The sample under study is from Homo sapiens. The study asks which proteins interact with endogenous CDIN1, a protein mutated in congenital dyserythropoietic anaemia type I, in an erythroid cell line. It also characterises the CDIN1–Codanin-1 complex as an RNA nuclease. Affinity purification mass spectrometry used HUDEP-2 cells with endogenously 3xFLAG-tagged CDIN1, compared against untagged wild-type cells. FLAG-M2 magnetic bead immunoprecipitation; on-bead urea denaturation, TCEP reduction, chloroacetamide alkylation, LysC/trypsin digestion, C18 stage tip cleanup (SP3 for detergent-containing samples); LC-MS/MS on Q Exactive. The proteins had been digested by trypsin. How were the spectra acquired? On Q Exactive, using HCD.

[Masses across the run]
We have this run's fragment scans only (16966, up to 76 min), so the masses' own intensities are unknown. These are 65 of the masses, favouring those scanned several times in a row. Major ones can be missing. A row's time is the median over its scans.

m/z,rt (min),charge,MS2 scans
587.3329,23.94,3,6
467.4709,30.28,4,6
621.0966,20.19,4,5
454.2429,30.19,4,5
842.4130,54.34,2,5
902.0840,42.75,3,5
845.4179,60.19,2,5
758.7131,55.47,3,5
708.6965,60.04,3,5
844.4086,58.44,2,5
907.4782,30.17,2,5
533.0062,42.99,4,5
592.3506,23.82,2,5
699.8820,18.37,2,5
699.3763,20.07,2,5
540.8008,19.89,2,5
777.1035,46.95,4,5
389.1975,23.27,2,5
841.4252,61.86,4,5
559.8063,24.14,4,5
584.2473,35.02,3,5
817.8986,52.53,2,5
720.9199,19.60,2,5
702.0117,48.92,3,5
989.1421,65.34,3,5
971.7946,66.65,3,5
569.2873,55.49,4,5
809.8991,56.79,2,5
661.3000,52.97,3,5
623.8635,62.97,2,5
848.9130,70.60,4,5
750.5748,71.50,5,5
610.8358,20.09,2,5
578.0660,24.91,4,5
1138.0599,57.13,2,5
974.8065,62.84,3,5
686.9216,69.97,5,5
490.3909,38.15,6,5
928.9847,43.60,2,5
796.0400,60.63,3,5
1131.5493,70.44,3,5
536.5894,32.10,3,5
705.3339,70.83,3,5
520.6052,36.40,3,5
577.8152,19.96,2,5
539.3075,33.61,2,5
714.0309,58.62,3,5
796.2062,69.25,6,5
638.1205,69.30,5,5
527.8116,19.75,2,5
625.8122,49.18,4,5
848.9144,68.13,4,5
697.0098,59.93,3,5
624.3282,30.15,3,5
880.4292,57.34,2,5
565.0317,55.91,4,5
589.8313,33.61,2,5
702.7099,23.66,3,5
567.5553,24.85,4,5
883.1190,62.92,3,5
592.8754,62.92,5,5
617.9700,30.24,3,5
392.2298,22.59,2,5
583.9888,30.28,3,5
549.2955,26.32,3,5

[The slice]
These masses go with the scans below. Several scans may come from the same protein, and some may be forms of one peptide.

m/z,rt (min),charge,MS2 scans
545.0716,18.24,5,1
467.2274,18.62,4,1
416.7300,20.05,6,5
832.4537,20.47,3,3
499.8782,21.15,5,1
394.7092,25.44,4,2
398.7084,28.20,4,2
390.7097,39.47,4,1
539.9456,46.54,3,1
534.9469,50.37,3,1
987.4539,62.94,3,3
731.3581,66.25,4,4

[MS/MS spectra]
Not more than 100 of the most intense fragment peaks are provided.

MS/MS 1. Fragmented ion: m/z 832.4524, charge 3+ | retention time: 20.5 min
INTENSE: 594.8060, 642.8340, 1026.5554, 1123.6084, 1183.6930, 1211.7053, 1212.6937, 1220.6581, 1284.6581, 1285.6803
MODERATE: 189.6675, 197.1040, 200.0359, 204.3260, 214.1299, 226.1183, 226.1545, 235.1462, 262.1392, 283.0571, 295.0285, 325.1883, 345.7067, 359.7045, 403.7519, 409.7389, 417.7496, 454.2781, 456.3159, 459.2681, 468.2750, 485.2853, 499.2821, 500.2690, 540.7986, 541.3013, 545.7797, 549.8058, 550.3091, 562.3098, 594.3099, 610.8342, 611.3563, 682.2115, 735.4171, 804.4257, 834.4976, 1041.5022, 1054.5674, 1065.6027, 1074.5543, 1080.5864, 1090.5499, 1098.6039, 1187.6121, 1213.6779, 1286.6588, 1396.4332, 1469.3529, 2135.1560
Marked peaks: 262.1392 = y2; 1090.5499 = y9; 545.7797 = y9(2+); 1187.6121 = y10; 594.3099 = y10(2+); 1284.6581 = y11; 642.8340 = y11(2+); 214.1299 = b2; 735.4171 = b7; 834.4976 = b8; 417.7496 = b8(2+); 499.2821 = b9(2+); 1098.6039 = b10; 549.8058 = b10(2+); 1026.5554 = y9-64; 1123.6084 = y10-64; 562.3098 = y10-64(2+); 1220.6581 = y11-64; 610.8342 = y11-64(2+); 197.1040 = b2-17; 359.7045 = b7-17(2+); 1080.5864 = b10-18; 540.7986 = b10-18(2+); 325.1883 = internal PQV; 541.3013 = b10-18(2+) iso1; 550.3091 = b10(2+) iso1
ID: GRPKAPQVYTIPPPKEQM[+15.9949]AKDK - 0.90

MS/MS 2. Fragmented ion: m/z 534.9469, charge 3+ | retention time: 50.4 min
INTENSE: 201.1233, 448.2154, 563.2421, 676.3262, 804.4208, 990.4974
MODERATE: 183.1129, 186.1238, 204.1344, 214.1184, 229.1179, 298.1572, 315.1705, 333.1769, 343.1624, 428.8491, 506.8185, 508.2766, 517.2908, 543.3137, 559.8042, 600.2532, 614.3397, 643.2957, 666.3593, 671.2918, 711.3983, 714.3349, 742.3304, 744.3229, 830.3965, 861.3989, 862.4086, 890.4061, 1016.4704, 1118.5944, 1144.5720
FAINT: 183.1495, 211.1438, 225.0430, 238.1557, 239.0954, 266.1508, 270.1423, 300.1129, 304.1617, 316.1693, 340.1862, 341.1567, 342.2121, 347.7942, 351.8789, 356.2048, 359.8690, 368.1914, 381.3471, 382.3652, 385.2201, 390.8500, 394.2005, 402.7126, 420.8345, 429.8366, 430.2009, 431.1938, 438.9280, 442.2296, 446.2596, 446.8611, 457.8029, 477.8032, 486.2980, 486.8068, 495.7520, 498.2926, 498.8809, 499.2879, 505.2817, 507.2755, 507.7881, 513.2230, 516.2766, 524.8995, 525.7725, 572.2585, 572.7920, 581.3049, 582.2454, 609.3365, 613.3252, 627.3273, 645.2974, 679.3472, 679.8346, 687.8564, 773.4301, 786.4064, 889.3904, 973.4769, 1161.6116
Marked peaks: 304.1617 = y2; 448.2154 = y4; 563.2421 = y5; 676.3262 = y6; 804.4208 = y7; 402.7126 = y7(2+); 990.4974 = y8; 495.7520 = y8(2+); 1161.6116 = y9; 581.3049 = y9(2+); 687.8564 = y11(2+); 229.1179 = b2; 343.1624 = b3; 442.2296 = b4; 613.3252 = b5; 430.2009 = y4-18; 431.1938 = y4-17; 786.4064 = y7-18; 394.2005 = y7-17(2+); 973.4769 = y8-17; 1144.5720 = y9-17; 572.7920 = y9-17(2+); 679.3472 = y11-17(2+); 201.1233 = a2; 315.1705 = a3; 186.1238 = internal NV-28; 214.1184 = internal NV; 385.2201 = internal NVK[+43.0058]
ID: DINVK[+43.0058]WKIDGSER - 0.90

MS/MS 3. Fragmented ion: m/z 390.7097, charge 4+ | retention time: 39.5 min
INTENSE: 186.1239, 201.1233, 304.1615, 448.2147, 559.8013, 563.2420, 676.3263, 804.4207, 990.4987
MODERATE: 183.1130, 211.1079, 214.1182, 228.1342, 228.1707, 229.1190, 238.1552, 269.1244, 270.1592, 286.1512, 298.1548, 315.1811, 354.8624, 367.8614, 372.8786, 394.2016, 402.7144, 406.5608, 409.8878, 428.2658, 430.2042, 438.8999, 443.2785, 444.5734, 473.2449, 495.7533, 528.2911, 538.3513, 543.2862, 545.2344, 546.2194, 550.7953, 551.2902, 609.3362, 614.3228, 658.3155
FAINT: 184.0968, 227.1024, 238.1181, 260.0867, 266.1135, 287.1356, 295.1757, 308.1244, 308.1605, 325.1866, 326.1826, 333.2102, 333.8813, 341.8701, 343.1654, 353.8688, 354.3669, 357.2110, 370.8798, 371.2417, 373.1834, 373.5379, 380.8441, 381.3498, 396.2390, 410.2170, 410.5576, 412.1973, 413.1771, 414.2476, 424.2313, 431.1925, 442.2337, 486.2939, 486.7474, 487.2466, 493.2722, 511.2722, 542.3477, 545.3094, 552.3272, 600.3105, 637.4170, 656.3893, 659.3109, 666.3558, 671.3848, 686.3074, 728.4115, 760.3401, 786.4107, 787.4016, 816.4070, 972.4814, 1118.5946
Relative to scan 2, this peptide measures about 43.01 Da lighter. Recurring here: scan 2's y2, y4, y5, y6, y7, y7(2+), y8 and y8(2+). Moved by the same mass, divided by the ion's charge: that scan's y9 to 1118.5946, y9(2+) to 559.8013, y11(2+) to 666.3558.
Marked peaks: 304.1615 = y2; 448.2147 = y4; 563.2420 = y5; 676.3263 = y6; 804.4207 = y7; 402.7144 = y7(2+); 990.4987 = y8; 495.7533 = y8(2+); 1118.5946 = y9; 559.8013 = y9(2+); 373.5379 = y9(3+); 609.3362 = y10(2+); 406.5608 = y10(3+); 666.3558 = y11(2+); 444.5734 = y11(3+); 229.1190 = b2; 343.1654 = b3; 442.2337 = b4; 286.1512 = y2-18; 287.1356 = y2-17; 373.1834 = y3-18; 430.2042 = y4-18; 431.1925 = y4-17; 545.2344 = y5-18; 546.2194 = y5-17; 658.3155 = y6-18; 786.4107 = y7-18; 787.4016 = y7-17; 394.2016 = y7-17(2+); 972.4814 = y8-18; 486.7474 = y8-18(2+); 550.7953 = y9-18(2+); 551.2902 = y9-17(2+); 211.1079 = b2-18; 201.1233 = a2; 186.1239 = internal NV-28; 214.1182 = internal NV; 228.1342 = internal IN; 228.1707 = internal VK; 260.0867 = internal DGS; 315.1811 = internal KW; 357.2110 = internal KID; 414.2476 = internal VKW; 428.2658 = internal WKI; 443.2785 = internal KWK; 528.2911 = internal NVKW; 542.3477 = internal VKWK
ID: DINVKWKIDGSER - 0.99

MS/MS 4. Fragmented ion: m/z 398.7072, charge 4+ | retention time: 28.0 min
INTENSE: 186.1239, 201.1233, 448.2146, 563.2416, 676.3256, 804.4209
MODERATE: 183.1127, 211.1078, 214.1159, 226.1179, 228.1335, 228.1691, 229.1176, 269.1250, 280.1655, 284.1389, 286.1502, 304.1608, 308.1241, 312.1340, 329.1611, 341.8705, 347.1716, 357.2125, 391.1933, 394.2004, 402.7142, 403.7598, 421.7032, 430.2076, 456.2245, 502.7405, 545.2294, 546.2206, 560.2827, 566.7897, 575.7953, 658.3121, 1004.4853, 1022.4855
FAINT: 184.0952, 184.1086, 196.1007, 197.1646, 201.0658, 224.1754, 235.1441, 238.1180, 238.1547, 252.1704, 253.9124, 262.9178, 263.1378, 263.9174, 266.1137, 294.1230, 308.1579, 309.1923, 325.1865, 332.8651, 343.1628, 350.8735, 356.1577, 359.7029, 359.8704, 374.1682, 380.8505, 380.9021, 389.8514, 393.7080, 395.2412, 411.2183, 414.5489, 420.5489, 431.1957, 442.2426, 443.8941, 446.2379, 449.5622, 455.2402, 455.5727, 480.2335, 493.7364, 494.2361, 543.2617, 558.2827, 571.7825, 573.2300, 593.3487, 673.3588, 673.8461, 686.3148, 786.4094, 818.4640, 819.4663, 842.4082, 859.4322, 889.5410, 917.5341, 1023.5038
Compared with scan 3, the neutral mass is about 31.99 Da heavier. Shared peaks include that scan's b2, b3, y2, y4, y5, y6, y7 and y7(2+). Shifted by that mass, divided by the ion's charge: that scan's y8 to 1022.4855, y9(2+) to 575.7953, y11(3+) to 455.2402.
Marked peaks: 304.1608 = y2; 391.1933 = y3; 196.1007 = y3(2+); 448.2146 = y4; 563.2416 = y5; 676.3256 = y6; 804.4209 = y7; 402.7142 = y7(2+); 1022.4855 = y8; 575.7953 = y9(2+); 455.2402 = y11(3+); 229.1176 = b2; 343.1628 = b3; 286.1502 = y2-18; 374.1682 = y3-17; 430.2076 = y4-18; 545.2294 = y5-18; 546.2206 = y5-17; 658.3121 = y6-18; 786.4094 = y7-18; 393.7080 = y7-18(2+); 1004.4853 = y8-18; 502.7405 = y8-18(2+); 566.7897 = y9-18(2+); 211.1078 = b2-18; 201.1233 = a2; 394.2004 = parent-18(4+); 228.1335 = internal IN; 228.1691 = internal VK; 347.1716 = internal KW[+31.9898]; 357.2125 = internal KID; 446.2379 = internal VKW[+31.9898]; 560.2827 = internal NVKW[+31.9898]; 455.5727 = y11(3+) iso1
ID: DINVKW[+31.9898]KIDGSER - 0.85 / other - 0.15

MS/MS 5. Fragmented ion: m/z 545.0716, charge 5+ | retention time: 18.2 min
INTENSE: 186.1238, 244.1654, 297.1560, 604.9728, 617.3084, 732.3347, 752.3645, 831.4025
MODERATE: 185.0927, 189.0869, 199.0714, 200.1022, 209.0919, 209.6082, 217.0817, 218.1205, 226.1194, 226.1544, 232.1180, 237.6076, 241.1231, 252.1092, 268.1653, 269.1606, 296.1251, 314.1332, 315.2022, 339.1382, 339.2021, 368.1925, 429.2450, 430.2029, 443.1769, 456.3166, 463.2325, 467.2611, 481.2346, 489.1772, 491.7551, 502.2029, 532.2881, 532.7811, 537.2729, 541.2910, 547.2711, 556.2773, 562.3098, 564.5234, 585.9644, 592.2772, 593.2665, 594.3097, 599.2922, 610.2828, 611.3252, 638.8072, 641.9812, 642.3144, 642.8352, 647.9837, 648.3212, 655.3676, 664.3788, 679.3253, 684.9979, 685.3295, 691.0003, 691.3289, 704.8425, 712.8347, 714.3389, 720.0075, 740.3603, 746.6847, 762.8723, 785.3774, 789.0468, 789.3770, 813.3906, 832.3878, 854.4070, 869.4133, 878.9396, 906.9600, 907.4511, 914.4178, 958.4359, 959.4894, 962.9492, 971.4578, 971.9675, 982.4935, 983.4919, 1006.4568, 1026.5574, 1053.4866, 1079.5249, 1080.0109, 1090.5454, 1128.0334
Marked peaks: 244.1654 = y2; 315.2022 = y3; 429.2450 = y4; 617.3084 = y6; 732.3347 = y7; 831.4025 = y8; 959.4894 = y9; 537.2729 = y10(2+); 585.9644 = y16(3+); 906.9600 = y17(2+); 604.9728 = y17(3+); 647.9837 = y18(3+); 691.0003 = y19(3+); 720.0075 = y20(3+); 1128.0334 = y21(2+); 752.3645 = y21(3+); 268.1653 = b3; 339.2021 = b4; 467.2611 = b5; 226.1544 = y2-18; 813.3906 = y8-18; 296.1251 = internal PSE-18; 297.1560 = internal PAQ; 314.1332 = internal PSE; 368.1925 = internal APAQ; 443.1769 = internal PSEE; 610.2828 = internal PAQPSE; 648.3212 = y18(3+) iso1; 691.3289 = y19(3+) iso1
ID: VAPAQPSEEGPGRKDENKVDGMNAPK - 0.99
Protein: Eukaryotic translation initiation factor 4B (EIF4B, P23588)

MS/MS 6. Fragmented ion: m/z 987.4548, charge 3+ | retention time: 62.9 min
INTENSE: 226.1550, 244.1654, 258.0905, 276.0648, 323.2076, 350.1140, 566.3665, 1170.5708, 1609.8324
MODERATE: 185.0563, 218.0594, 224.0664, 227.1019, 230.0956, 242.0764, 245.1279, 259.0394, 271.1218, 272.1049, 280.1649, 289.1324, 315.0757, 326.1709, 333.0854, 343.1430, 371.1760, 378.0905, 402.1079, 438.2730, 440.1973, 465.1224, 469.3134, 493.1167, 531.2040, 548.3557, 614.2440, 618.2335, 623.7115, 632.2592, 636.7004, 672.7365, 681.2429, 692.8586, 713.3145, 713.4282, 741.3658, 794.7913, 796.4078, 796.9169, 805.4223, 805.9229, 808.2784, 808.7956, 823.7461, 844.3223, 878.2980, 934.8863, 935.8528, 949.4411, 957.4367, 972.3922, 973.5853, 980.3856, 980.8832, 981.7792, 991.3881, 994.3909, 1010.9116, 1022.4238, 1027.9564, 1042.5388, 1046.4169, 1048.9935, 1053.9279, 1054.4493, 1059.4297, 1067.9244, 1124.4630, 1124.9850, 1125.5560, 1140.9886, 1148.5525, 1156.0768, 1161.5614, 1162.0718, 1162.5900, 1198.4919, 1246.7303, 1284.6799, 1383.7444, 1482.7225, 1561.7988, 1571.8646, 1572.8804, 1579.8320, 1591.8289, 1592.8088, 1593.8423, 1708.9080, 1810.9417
Marked peaks: 244.1654 = y2; 469.3134 = y4; 566.3665 = y5; 713.4282 = y6; 973.5853 = y8; 1246.7303 = y11; 1609.8324 = y14; 805.4223 = y14(2+); 1708.9080 = y15; 1170.5708 = y20(2+); 276.0648 = b2; 333.0854 = b3; 493.1167 = b4; 878.2980 = b7; 991.3881 = b8; 808.2784 = b13(2+); 994.3909 = b17(2+); 1067.9244 = b18(2+); 1124.4630 = b19(2+); 226.1550 = y2-18; 1591.8289 = y14-18; 1592.8088 = y14-17; 796.4078 = y14-18(2+); 796.9169 = y14-17(2+); 1161.5614 = y20-18(2+); 1162.0718 = y20-17(2+); 315.0757 = b3-18; 935.8528 = b16-18(2+); 465.1224 = a4; 981.7792 = parent-17(3+); 218.0594 = internal C[+57.0215]G; 230.0956 = internal PC[+57.0215]-28; 245.1279 = internal FP; 258.0905 = internal PC[+57.0215]; 289.1324 = internal C[+57.0215]K; 323.2076 = internal PPK; 371.1760 = internal PC[+57.0215]I; 378.0905 = internal C[+57.0215]GC[+57.0215]; 531.2040 = internal PC[+57.0215]IC[+57.0215]; 805.9229 = y14(2+) iso1
ID: DC[+57.0215]GC[+57.0215]KPC[+57.0215]IC[+57.0215]TVPEVSSVFIFPPKPK with a calcium ion in place of two protons (+37.947 Da); the site is not settled - 0.90

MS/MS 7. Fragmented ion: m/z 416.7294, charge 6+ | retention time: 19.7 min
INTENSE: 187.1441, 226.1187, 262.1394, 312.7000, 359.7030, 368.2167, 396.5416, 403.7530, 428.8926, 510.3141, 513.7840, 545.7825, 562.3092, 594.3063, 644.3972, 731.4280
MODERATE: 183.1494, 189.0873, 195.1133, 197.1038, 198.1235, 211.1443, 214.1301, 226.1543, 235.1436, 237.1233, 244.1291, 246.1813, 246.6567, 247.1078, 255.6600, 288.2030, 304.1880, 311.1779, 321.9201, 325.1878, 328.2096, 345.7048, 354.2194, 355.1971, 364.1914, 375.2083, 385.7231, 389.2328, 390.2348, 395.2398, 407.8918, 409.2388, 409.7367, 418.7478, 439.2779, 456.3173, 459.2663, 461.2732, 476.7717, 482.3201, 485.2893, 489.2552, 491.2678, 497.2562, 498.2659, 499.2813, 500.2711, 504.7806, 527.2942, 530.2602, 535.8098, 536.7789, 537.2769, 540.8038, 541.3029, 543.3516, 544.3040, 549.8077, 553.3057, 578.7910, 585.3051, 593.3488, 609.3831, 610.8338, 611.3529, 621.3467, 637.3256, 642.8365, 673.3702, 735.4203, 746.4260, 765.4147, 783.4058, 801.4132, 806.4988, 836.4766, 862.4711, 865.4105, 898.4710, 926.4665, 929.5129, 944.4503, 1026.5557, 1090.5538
The same neutral mass as scan 1, in a different charge state. Recurring here: scan 1's b7, b9(2+), b10(2+), y2, y9, y9(2+), y10(2+) and y11(2+).
Marked peaks: 262.1394 = y2; 390.2348 = y3; 461.2732 = y4; 865.4105 = y7; 497.2562 = y8(2+); 1090.5538 = y9; 545.7825 = y9(2+); 364.1914 = y9(3+); 594.3063 = y10(2+); 396.5416 = y10(3+); 642.8365 = y11(2+); 428.8926 = y11(3+); 500.2711 = y13(3+); 214.1301 = b2; 311.1779 = b3; 439.2779 = b4; 510.3141 = b5; 255.6600 = b5(2+); 304.1880 = b6(2+); 735.4203 = b7; 368.2167 = b7(2+); 499.2813 = b9(2+); 549.8077 = b10(2+); 244.1291 = y2-18; 801.4132 = y7-64; 1026.5557 = y9-64; 513.7840 = y9-64(2+); 536.7789 = y9-18(2+); 537.2769 = y9-17(2+); 562.3092 = y10-64(2+); 585.3051 = y10-18(2+); 610.8338 = y11-64(2+); 197.1038 = b2-17; 246.6567 = b5-18(2+); 359.7030 = b7-17(2+); 409.2388 = b8-17(2+); 540.8038 = b10-18(2+); 482.3201 = a5; 183.1494 = internal IP-28; 195.1133 = internal PP; 198.1235 = internal PQ-28; 211.1443 = internal IP; 226.1187 = internal PQ; 226.1543 = internal PK; 325.1878 = internal PQV; 355.1971 = internal PKE; 409.7367 = b8-17(2+) iso1
ID: GRPKAPQVYTIPPPKEQM[+15.9949]AKDK - 0.99

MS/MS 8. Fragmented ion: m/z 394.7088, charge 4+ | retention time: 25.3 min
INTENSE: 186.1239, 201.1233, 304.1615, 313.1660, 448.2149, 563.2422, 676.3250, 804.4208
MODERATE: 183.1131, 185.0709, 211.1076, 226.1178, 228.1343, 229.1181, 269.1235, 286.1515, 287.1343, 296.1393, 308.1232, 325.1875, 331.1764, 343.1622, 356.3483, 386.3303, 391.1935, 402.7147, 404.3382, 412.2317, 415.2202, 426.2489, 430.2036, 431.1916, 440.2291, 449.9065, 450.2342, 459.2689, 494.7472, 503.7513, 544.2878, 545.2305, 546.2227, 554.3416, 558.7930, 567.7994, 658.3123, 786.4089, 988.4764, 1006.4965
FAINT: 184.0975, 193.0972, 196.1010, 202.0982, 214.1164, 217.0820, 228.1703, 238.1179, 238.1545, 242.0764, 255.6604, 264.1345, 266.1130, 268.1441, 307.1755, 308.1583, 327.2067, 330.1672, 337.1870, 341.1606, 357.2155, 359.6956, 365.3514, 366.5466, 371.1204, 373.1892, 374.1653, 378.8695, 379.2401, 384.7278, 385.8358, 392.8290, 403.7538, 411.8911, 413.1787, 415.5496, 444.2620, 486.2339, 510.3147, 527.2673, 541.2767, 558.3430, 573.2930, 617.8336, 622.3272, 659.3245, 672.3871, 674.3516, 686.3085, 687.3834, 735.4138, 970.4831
Against scan 3, this peptide measures about 16.00 Da heavier. The peaks in common include that scan's b2, b3, y2, y4, y5, y6, y7 and y7(2+). Moved by the same mass, divided by the ion's charge: that scan's y8 to 1006.4965, y8(2+) to 503.7513, y9(2+) to 567.7994, y9(3+) to 378.8695, y10(3+) to 411.8911.
Marked peaks: 304.1615 = y2; 391.1935 = y3; 196.1010 = y3(2+); 448.2149 = y4; 563.2422 = y5; 676.3250 = y6; 804.4208 = y7; 402.7147 = y7(2+); 1006.4965 = y8; 503.7513 = y8(2+); 567.7994 = y9(2+); 378.8695 = y9(3+); 411.8911 = y10(3+); 674.3516 = y11(2+); 449.9065 = y11(3+); 229.1181 = b2; 343.1622 = b3; 286.1515 = y2-18; 287.1343 = y2-17; 374.1653 = y3-17; 430.2036 = y4-18; 431.1916 = y4-17; 545.2305 = y5-18; 658.3123 = y6-18; 786.4089 = y7-18; 988.4764 = y8-18; 494.7472 = y8-18(2+); 558.7930 = y9-18(2+); 211.1076 = b2-18; 201.1233 = a2; 186.1239 = internal NV-28; 214.1164 = internal NV; 217.0820 = internal SE; 228.1343 = internal IN; 228.1703 = internal VK; 331.1764 = internal KW[+15.9949]; 357.2155 = internal KID; 444.2620 = internal W[+15.9949]KI; 459.2689 = internal KW[+15.9949]K; 544.2878 = internal NVKW[+15.9949]; 558.3430 = internal VKW[+15.9949]K
ID: DINVKW[+15.9949]KIDGSER - 0.90

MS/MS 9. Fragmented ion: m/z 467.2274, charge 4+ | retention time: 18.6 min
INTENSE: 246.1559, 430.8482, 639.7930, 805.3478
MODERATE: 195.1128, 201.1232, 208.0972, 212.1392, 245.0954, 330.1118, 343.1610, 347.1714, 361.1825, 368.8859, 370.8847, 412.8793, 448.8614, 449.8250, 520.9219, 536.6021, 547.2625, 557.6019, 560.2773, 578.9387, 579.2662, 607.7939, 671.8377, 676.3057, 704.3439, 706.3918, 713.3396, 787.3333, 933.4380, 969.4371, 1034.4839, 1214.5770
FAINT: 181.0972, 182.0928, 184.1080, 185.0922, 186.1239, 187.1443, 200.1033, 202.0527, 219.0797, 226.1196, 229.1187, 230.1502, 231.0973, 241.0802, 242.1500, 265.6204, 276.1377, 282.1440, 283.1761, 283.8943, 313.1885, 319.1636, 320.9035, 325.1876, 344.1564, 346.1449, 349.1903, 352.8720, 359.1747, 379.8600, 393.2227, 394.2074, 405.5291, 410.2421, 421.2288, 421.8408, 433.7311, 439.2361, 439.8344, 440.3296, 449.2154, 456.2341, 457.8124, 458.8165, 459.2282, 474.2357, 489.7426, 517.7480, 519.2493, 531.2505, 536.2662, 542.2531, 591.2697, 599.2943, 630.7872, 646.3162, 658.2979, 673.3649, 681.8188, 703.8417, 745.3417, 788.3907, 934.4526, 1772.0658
Marked peaks: 246.1559 = y2; 361.1825 = y3; 181.0972 = y3(2+); 547.2625 = y4; 676.3057 = y5; 805.3478 = y6; 1034.4839 = y8; 517.7480 = y8(2+); 591.2697 = y9(2+); 639.7930 = y10(2+); 703.8417 = y11(2+); 542.2531 = y13(3+); 242.1500 = b2; 313.1885 = b3; 344.1564 = y3-17; 265.6204 = y4-17(2+); 658.2979 = y5-18; 787.3333 = y6-18; 1214.5770 = y10-64; 607.7939 = y10-64(2+); 630.7872 = y10-18(2+); 671.8377 = y11-64(2+); 200.1033 = internal QA; 212.1392 = internal TK-18; 219.0797 = internal AM[+15.9949]; 230.1502 = internal TK; 245.0954 = internal PM[+15.9949]; 276.1377 = internal M[+15.9949]K; 346.1449 = internal PM[+15.9949]T; 474.2357 = internal KPM[+15.9949]T
ID: IQAM[+15.9949]KPM[+15.9949]TKEEWDAR - 0.99
Protein: ADP-ribosylation factor-like protein 6-interacting protein 4 (ARL6IP4, Q66PJ3)

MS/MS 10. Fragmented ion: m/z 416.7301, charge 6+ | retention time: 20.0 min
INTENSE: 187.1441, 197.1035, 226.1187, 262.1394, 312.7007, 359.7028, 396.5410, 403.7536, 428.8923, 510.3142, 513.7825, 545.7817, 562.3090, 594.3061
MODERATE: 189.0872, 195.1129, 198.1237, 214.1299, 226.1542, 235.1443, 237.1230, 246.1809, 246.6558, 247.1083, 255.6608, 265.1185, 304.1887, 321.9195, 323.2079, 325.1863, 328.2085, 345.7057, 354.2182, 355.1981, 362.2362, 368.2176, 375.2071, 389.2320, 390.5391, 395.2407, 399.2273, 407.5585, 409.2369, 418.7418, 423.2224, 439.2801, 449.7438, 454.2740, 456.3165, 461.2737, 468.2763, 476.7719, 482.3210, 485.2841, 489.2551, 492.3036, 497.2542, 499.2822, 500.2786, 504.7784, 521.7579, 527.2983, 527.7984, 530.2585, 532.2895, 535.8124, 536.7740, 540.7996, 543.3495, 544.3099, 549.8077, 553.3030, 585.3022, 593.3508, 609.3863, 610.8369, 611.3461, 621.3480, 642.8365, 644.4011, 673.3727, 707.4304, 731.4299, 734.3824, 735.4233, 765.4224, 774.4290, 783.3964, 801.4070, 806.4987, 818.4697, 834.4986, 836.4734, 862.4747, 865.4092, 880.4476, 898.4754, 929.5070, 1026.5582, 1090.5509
Same neutral mass as scan 1, in a different charge state and at about the same time. Recurring here: scan 1's b8, b9(2+), b10(2+), y2, y9, y9(2+), y10(2+) and y11(2+).
Marked peaks: 262.1394 = y2; 461.2737 = y4; 865.4092 = y7; 497.2542 = y8(2+); 1090.5509 = y9; 545.7817 = y9(2+); 594.3061 = y10(2+); 396.5410 = y10(3+); 642.8365 = y11(2+); 428.8923 = y11(3+); 214.1299 = b2; 439.2801 = b4; 510.3142 = b5; 255.6608 = b5(2+); 304.1887 = b6(2+); 735.4233 = b7; 368.2176 = b7(2+); 834.4986 = b8; 499.2822 = b9(2+); 549.8077 = b10(2+); 544.3099 = y5-64; 801.4070 = y7-64; 929.5070 = y8-64; 1026.5582 = y9-64; 513.7825 = y9-64(2+); 536.7740 = y9-18(2+); 562.3090 = y10-64(2+); 585.3022 = y10-18(2+); 610.8369 = y11-64(2+); 197.1035 = b2-17; 492.3036 = b5-18; 246.6558 = b5-18(2+); 359.7028 = b7-17(2+); 409.2369 = b8-17(2+); 540.7996 = b10-18(2+); 482.3210 = a5; 707.4304 = a7; 806.4987 = a8; 195.1129 = internal PP; 198.1237 = internal PQ-28; 226.1187 = internal PQ; 226.1542 = internal PK; 237.1230 = internal YT-28; 247.1083 = internal YT-18; 265.1185 = internal YT; 323.2079 = internal PPK; 325.1863 = internal PQV; 355.1981 = internal PKE
ID: GRPKAPQVYTIPPPKEQM[+15.9949]AKDK - 0.99

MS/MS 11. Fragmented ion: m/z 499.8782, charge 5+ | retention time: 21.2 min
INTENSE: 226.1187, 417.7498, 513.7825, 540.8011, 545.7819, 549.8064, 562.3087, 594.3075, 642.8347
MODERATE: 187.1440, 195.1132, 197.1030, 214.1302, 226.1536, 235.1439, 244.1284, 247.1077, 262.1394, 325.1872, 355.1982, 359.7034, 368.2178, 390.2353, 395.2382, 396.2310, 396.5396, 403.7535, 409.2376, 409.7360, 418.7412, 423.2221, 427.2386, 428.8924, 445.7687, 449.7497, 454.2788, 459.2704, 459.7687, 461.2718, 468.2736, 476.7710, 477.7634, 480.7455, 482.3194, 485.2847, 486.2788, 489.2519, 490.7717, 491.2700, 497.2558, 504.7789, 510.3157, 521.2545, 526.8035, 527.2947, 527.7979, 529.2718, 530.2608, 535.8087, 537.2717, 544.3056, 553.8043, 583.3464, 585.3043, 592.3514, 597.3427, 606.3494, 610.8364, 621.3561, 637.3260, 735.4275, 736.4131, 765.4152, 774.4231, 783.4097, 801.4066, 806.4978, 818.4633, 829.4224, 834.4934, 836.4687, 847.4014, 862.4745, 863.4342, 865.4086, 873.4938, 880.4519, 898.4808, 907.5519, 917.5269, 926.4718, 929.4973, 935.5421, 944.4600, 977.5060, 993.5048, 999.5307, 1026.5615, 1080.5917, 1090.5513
The same neutral mass as scan 10, at another charge. Shared peaks include scan 10's y7, y8(2+), y9, y9(2+), y10(2+), y10(3+), y11(2+) and y11(3+).
Marked peaks: 262.1394 = y2; 390.2353 = y3; 461.2718 = y4; 865.4086 = y7; 993.5048 = y8; 497.2558 = y8(2+); 1090.5513 = y9; 545.7819 = y9(2+); 594.3075 = y10(2+); 396.5396 = y10(3+); 642.8347 = y11(2+); 428.8924 = y11(3+); 214.1302 = b2; 510.3157 = b5; 735.4275 = b7; 368.2178 = b7(2+); 834.4934 = b8; 417.7498 = b8(2+); 549.8064 = b10(2+); 606.3494 = b11(2+); 244.1284 = y2-18; 544.3056 = y5-64; 801.4066 = y7-64; 847.4014 = y7-18; 1026.5615 = y9-64; 513.7825 = y9-64(2+); 537.2717 = y9-17(2+); 562.3087 = y10-64(2+); 585.3043 = y10-18(2+); 610.8364 = y11-64(2+); 197.1030 = b2-17; 359.7034 = b7-17(2+); 409.2376 = b8-17(2+); 490.7717 = b9-17(2+); 1080.5917 = b10-18; 540.8011 = b10-18(2+); 597.3427 = b11-18(2+); 482.3194 = a5; 806.4978 = a8; 195.1132 = internal PP; 226.1187 = internal PQ; 226.1536 = internal PK; 325.1872 = internal PQV; 355.1982 = internal PKE
ID: GRPKAPQVYTIPPPKEQM[+15.9949]AKDK - 0.90 / GRPKAPQVTYIPPPKEQM[+15.9949]AKDK - 0.05
The order of two neighbouring residues is in doubt.

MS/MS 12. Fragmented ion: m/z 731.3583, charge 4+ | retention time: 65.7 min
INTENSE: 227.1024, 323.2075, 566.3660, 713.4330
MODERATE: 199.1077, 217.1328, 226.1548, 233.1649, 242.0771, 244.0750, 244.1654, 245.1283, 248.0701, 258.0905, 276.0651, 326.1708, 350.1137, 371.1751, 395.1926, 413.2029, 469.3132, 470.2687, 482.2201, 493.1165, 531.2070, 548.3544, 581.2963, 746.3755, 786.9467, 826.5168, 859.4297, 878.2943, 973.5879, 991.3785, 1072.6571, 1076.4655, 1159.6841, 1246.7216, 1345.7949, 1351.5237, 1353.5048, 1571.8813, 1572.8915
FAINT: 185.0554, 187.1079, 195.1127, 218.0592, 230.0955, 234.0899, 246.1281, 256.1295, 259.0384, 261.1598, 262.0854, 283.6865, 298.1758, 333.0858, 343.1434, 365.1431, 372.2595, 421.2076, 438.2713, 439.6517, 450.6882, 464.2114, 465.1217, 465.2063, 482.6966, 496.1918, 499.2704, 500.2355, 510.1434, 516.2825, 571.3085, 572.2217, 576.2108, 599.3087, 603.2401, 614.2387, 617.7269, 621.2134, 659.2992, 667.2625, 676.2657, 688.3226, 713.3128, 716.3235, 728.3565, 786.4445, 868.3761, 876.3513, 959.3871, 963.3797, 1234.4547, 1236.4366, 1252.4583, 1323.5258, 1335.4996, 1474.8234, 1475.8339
Against scan 6, the neutral mass is about 37.94 Da lighter. Recurring here: that scan's b7, b8, y2, y4, y5, y6, y8 and y11. Shifted by that mass, divided by the ion's charge: scan 6's y14 to 1571.8813, y14(2+) to 786.4445.
Marked peaks: 244.1654 = y2; 372.2595 = y3; 469.3132 = y4; 566.3660 = y5; 283.6865 = y5(2+); 713.4330 = y6; 826.5168 = y7; 973.5879 = y8; 1072.6571 = y9; 1159.6841 = y10; 1246.7216 = y11; 1345.7949 = y12; 1474.8234 = y13; 1571.8813 = y14; 786.4445 = y14(2+); 276.0651 = b2; 333.0858 = b3; 493.1165 = b4; 621.2134 = b5; 878.2943 = b7; 439.6517 = b7(2+); 991.3785 = b8; 496.1918 = b8(2+); 576.2108 = b9(2+); 1252.4583 = b10; 1351.5237 = b11; 676.2657 = b11(2+); 226.1548 = y2-18; 1234.4547 = b10-18; 617.7269 = b10-18(2+); 667.2625 = b11-18(2+); 248.0701 = a2; 465.1217 = a4; 963.3797 = a8; 1323.5258 = a11; 187.1079 = internal VS; 195.1127 = internal PP; 199.1077 = internal PE-28; 217.1328 = internal FP-28; 218.0592 = internal C[+57.0215]G; 227.1024 = internal PE; 230.0955 = internal PC[+57.0215]-28; 233.1649 = internal FI-28; 234.0899 = internal C[+57.0215]T-28; 244.0750 = internal C[+57.0215]T-18; 245.1283 = internal FP; 258.0905 = internal PC[+57.0215]; 261.1598 = internal FI; 262.0854 = internal C[+57.0215]T; 298.1758 = internal TVP; 323.2075 = internal PPK; 326.1708 = internal VPE; 371.1751 = internal PC[+57.0215]I; 413.2029 = internal PEVS; 421.2076 = internal SSVF; 499.2704 = internal KPC[+57.0215]I; 500.2355 = internal PEVSS; 531.2070 = internal PC[+57.0215]IC[+57.0215]; 786.9467 = y14(2+) iso1; 1475.8339 = y13 iso1; 1572.8915 = y14 iso1
ID: DC[+57.0215]GC[+57.0215]KPC[+57.0215]IC[+57.0215]TVPEVSSVFIFPPKPK - 0.99

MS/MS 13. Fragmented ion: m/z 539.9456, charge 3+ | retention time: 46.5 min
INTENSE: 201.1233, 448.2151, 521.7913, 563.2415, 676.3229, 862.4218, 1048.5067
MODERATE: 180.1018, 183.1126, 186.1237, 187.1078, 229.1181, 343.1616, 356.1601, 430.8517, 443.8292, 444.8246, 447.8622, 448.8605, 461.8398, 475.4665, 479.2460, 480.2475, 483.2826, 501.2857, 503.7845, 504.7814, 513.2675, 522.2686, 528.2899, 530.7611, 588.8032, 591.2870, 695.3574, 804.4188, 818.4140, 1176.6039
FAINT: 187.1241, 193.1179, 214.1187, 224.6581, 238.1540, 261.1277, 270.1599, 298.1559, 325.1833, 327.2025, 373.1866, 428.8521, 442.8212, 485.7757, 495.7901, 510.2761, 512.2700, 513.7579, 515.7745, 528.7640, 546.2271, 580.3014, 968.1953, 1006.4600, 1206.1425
Compared with scan 3, this peptide measures about 58.01 Da heavier. Recurring here: that scan's b2, b3, y4, y5 and y6. Shifted by that mass, divided by the ion's charge: that scan's y7 to 862.4218, y8 to 1048.5067, y9 to 1176.6039, y9(2+) to 588.8032, y11(2+) to 695.3574.
Marked peaks: 448.2151 = y4; 563.2415 = y5; 676.3229 = y6; 862.4218 = y7; 1048.5067 = y8; 1176.6039 = y9; 588.8032 = y9(2+); 695.3574 = y11(2+); 229.1181 = b2; 343.1616 = b3; 373.1866 = y3-18; 201.1233 = a2; 186.1237 = internal NV-28; 214.1187 = internal NV; 327.2025 = internal INV; 528.2899 = internal NVKW
ID: DINVKWK[+58.0055]IDGSER - 0.70 / other - 0.30

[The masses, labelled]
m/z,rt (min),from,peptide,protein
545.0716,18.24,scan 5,VAPAQPSEEGPGRKDENKVDGMNAPK,EIF4B
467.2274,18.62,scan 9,IQAM[+15.9949]KPM[+15.9949]TKEEWDAR,ARL6IP4
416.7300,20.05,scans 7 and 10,GRPKAPQVYTIPPPKEQM[+15.9949]AKDK,-
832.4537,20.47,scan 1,GRPKAPQVYTIPPPKEQM[+15.9949]AKDK,-
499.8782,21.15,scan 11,GRPKAPQVYTIPPPKEQM[+15.9949]AKDK,-
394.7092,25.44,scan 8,DINVKW[+15.9949]KIDGSER,-
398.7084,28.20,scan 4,DINVKW[+31.9898]KIDGSER,-
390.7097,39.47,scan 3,DINVKWKIDGSER,-
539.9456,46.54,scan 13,DINVKWK[+58.0055]IDGSER (uncertain),-
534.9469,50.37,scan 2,DINVK[+43.0058]WKIDGSER,-
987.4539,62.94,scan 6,DC[+57.0215]GC[+57.0215]KPC[+57.0215]IC[+57.0215]TVPEVSSVFIFPPKPK with a calcium ion in place of two protons (+37.947 Da) (unlocalised),-
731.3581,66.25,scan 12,DC[+57.0215]GC[+57.0215]KPC[+57.0215]IC[+57.0215]TVPEVSSVFIFPPKPK,-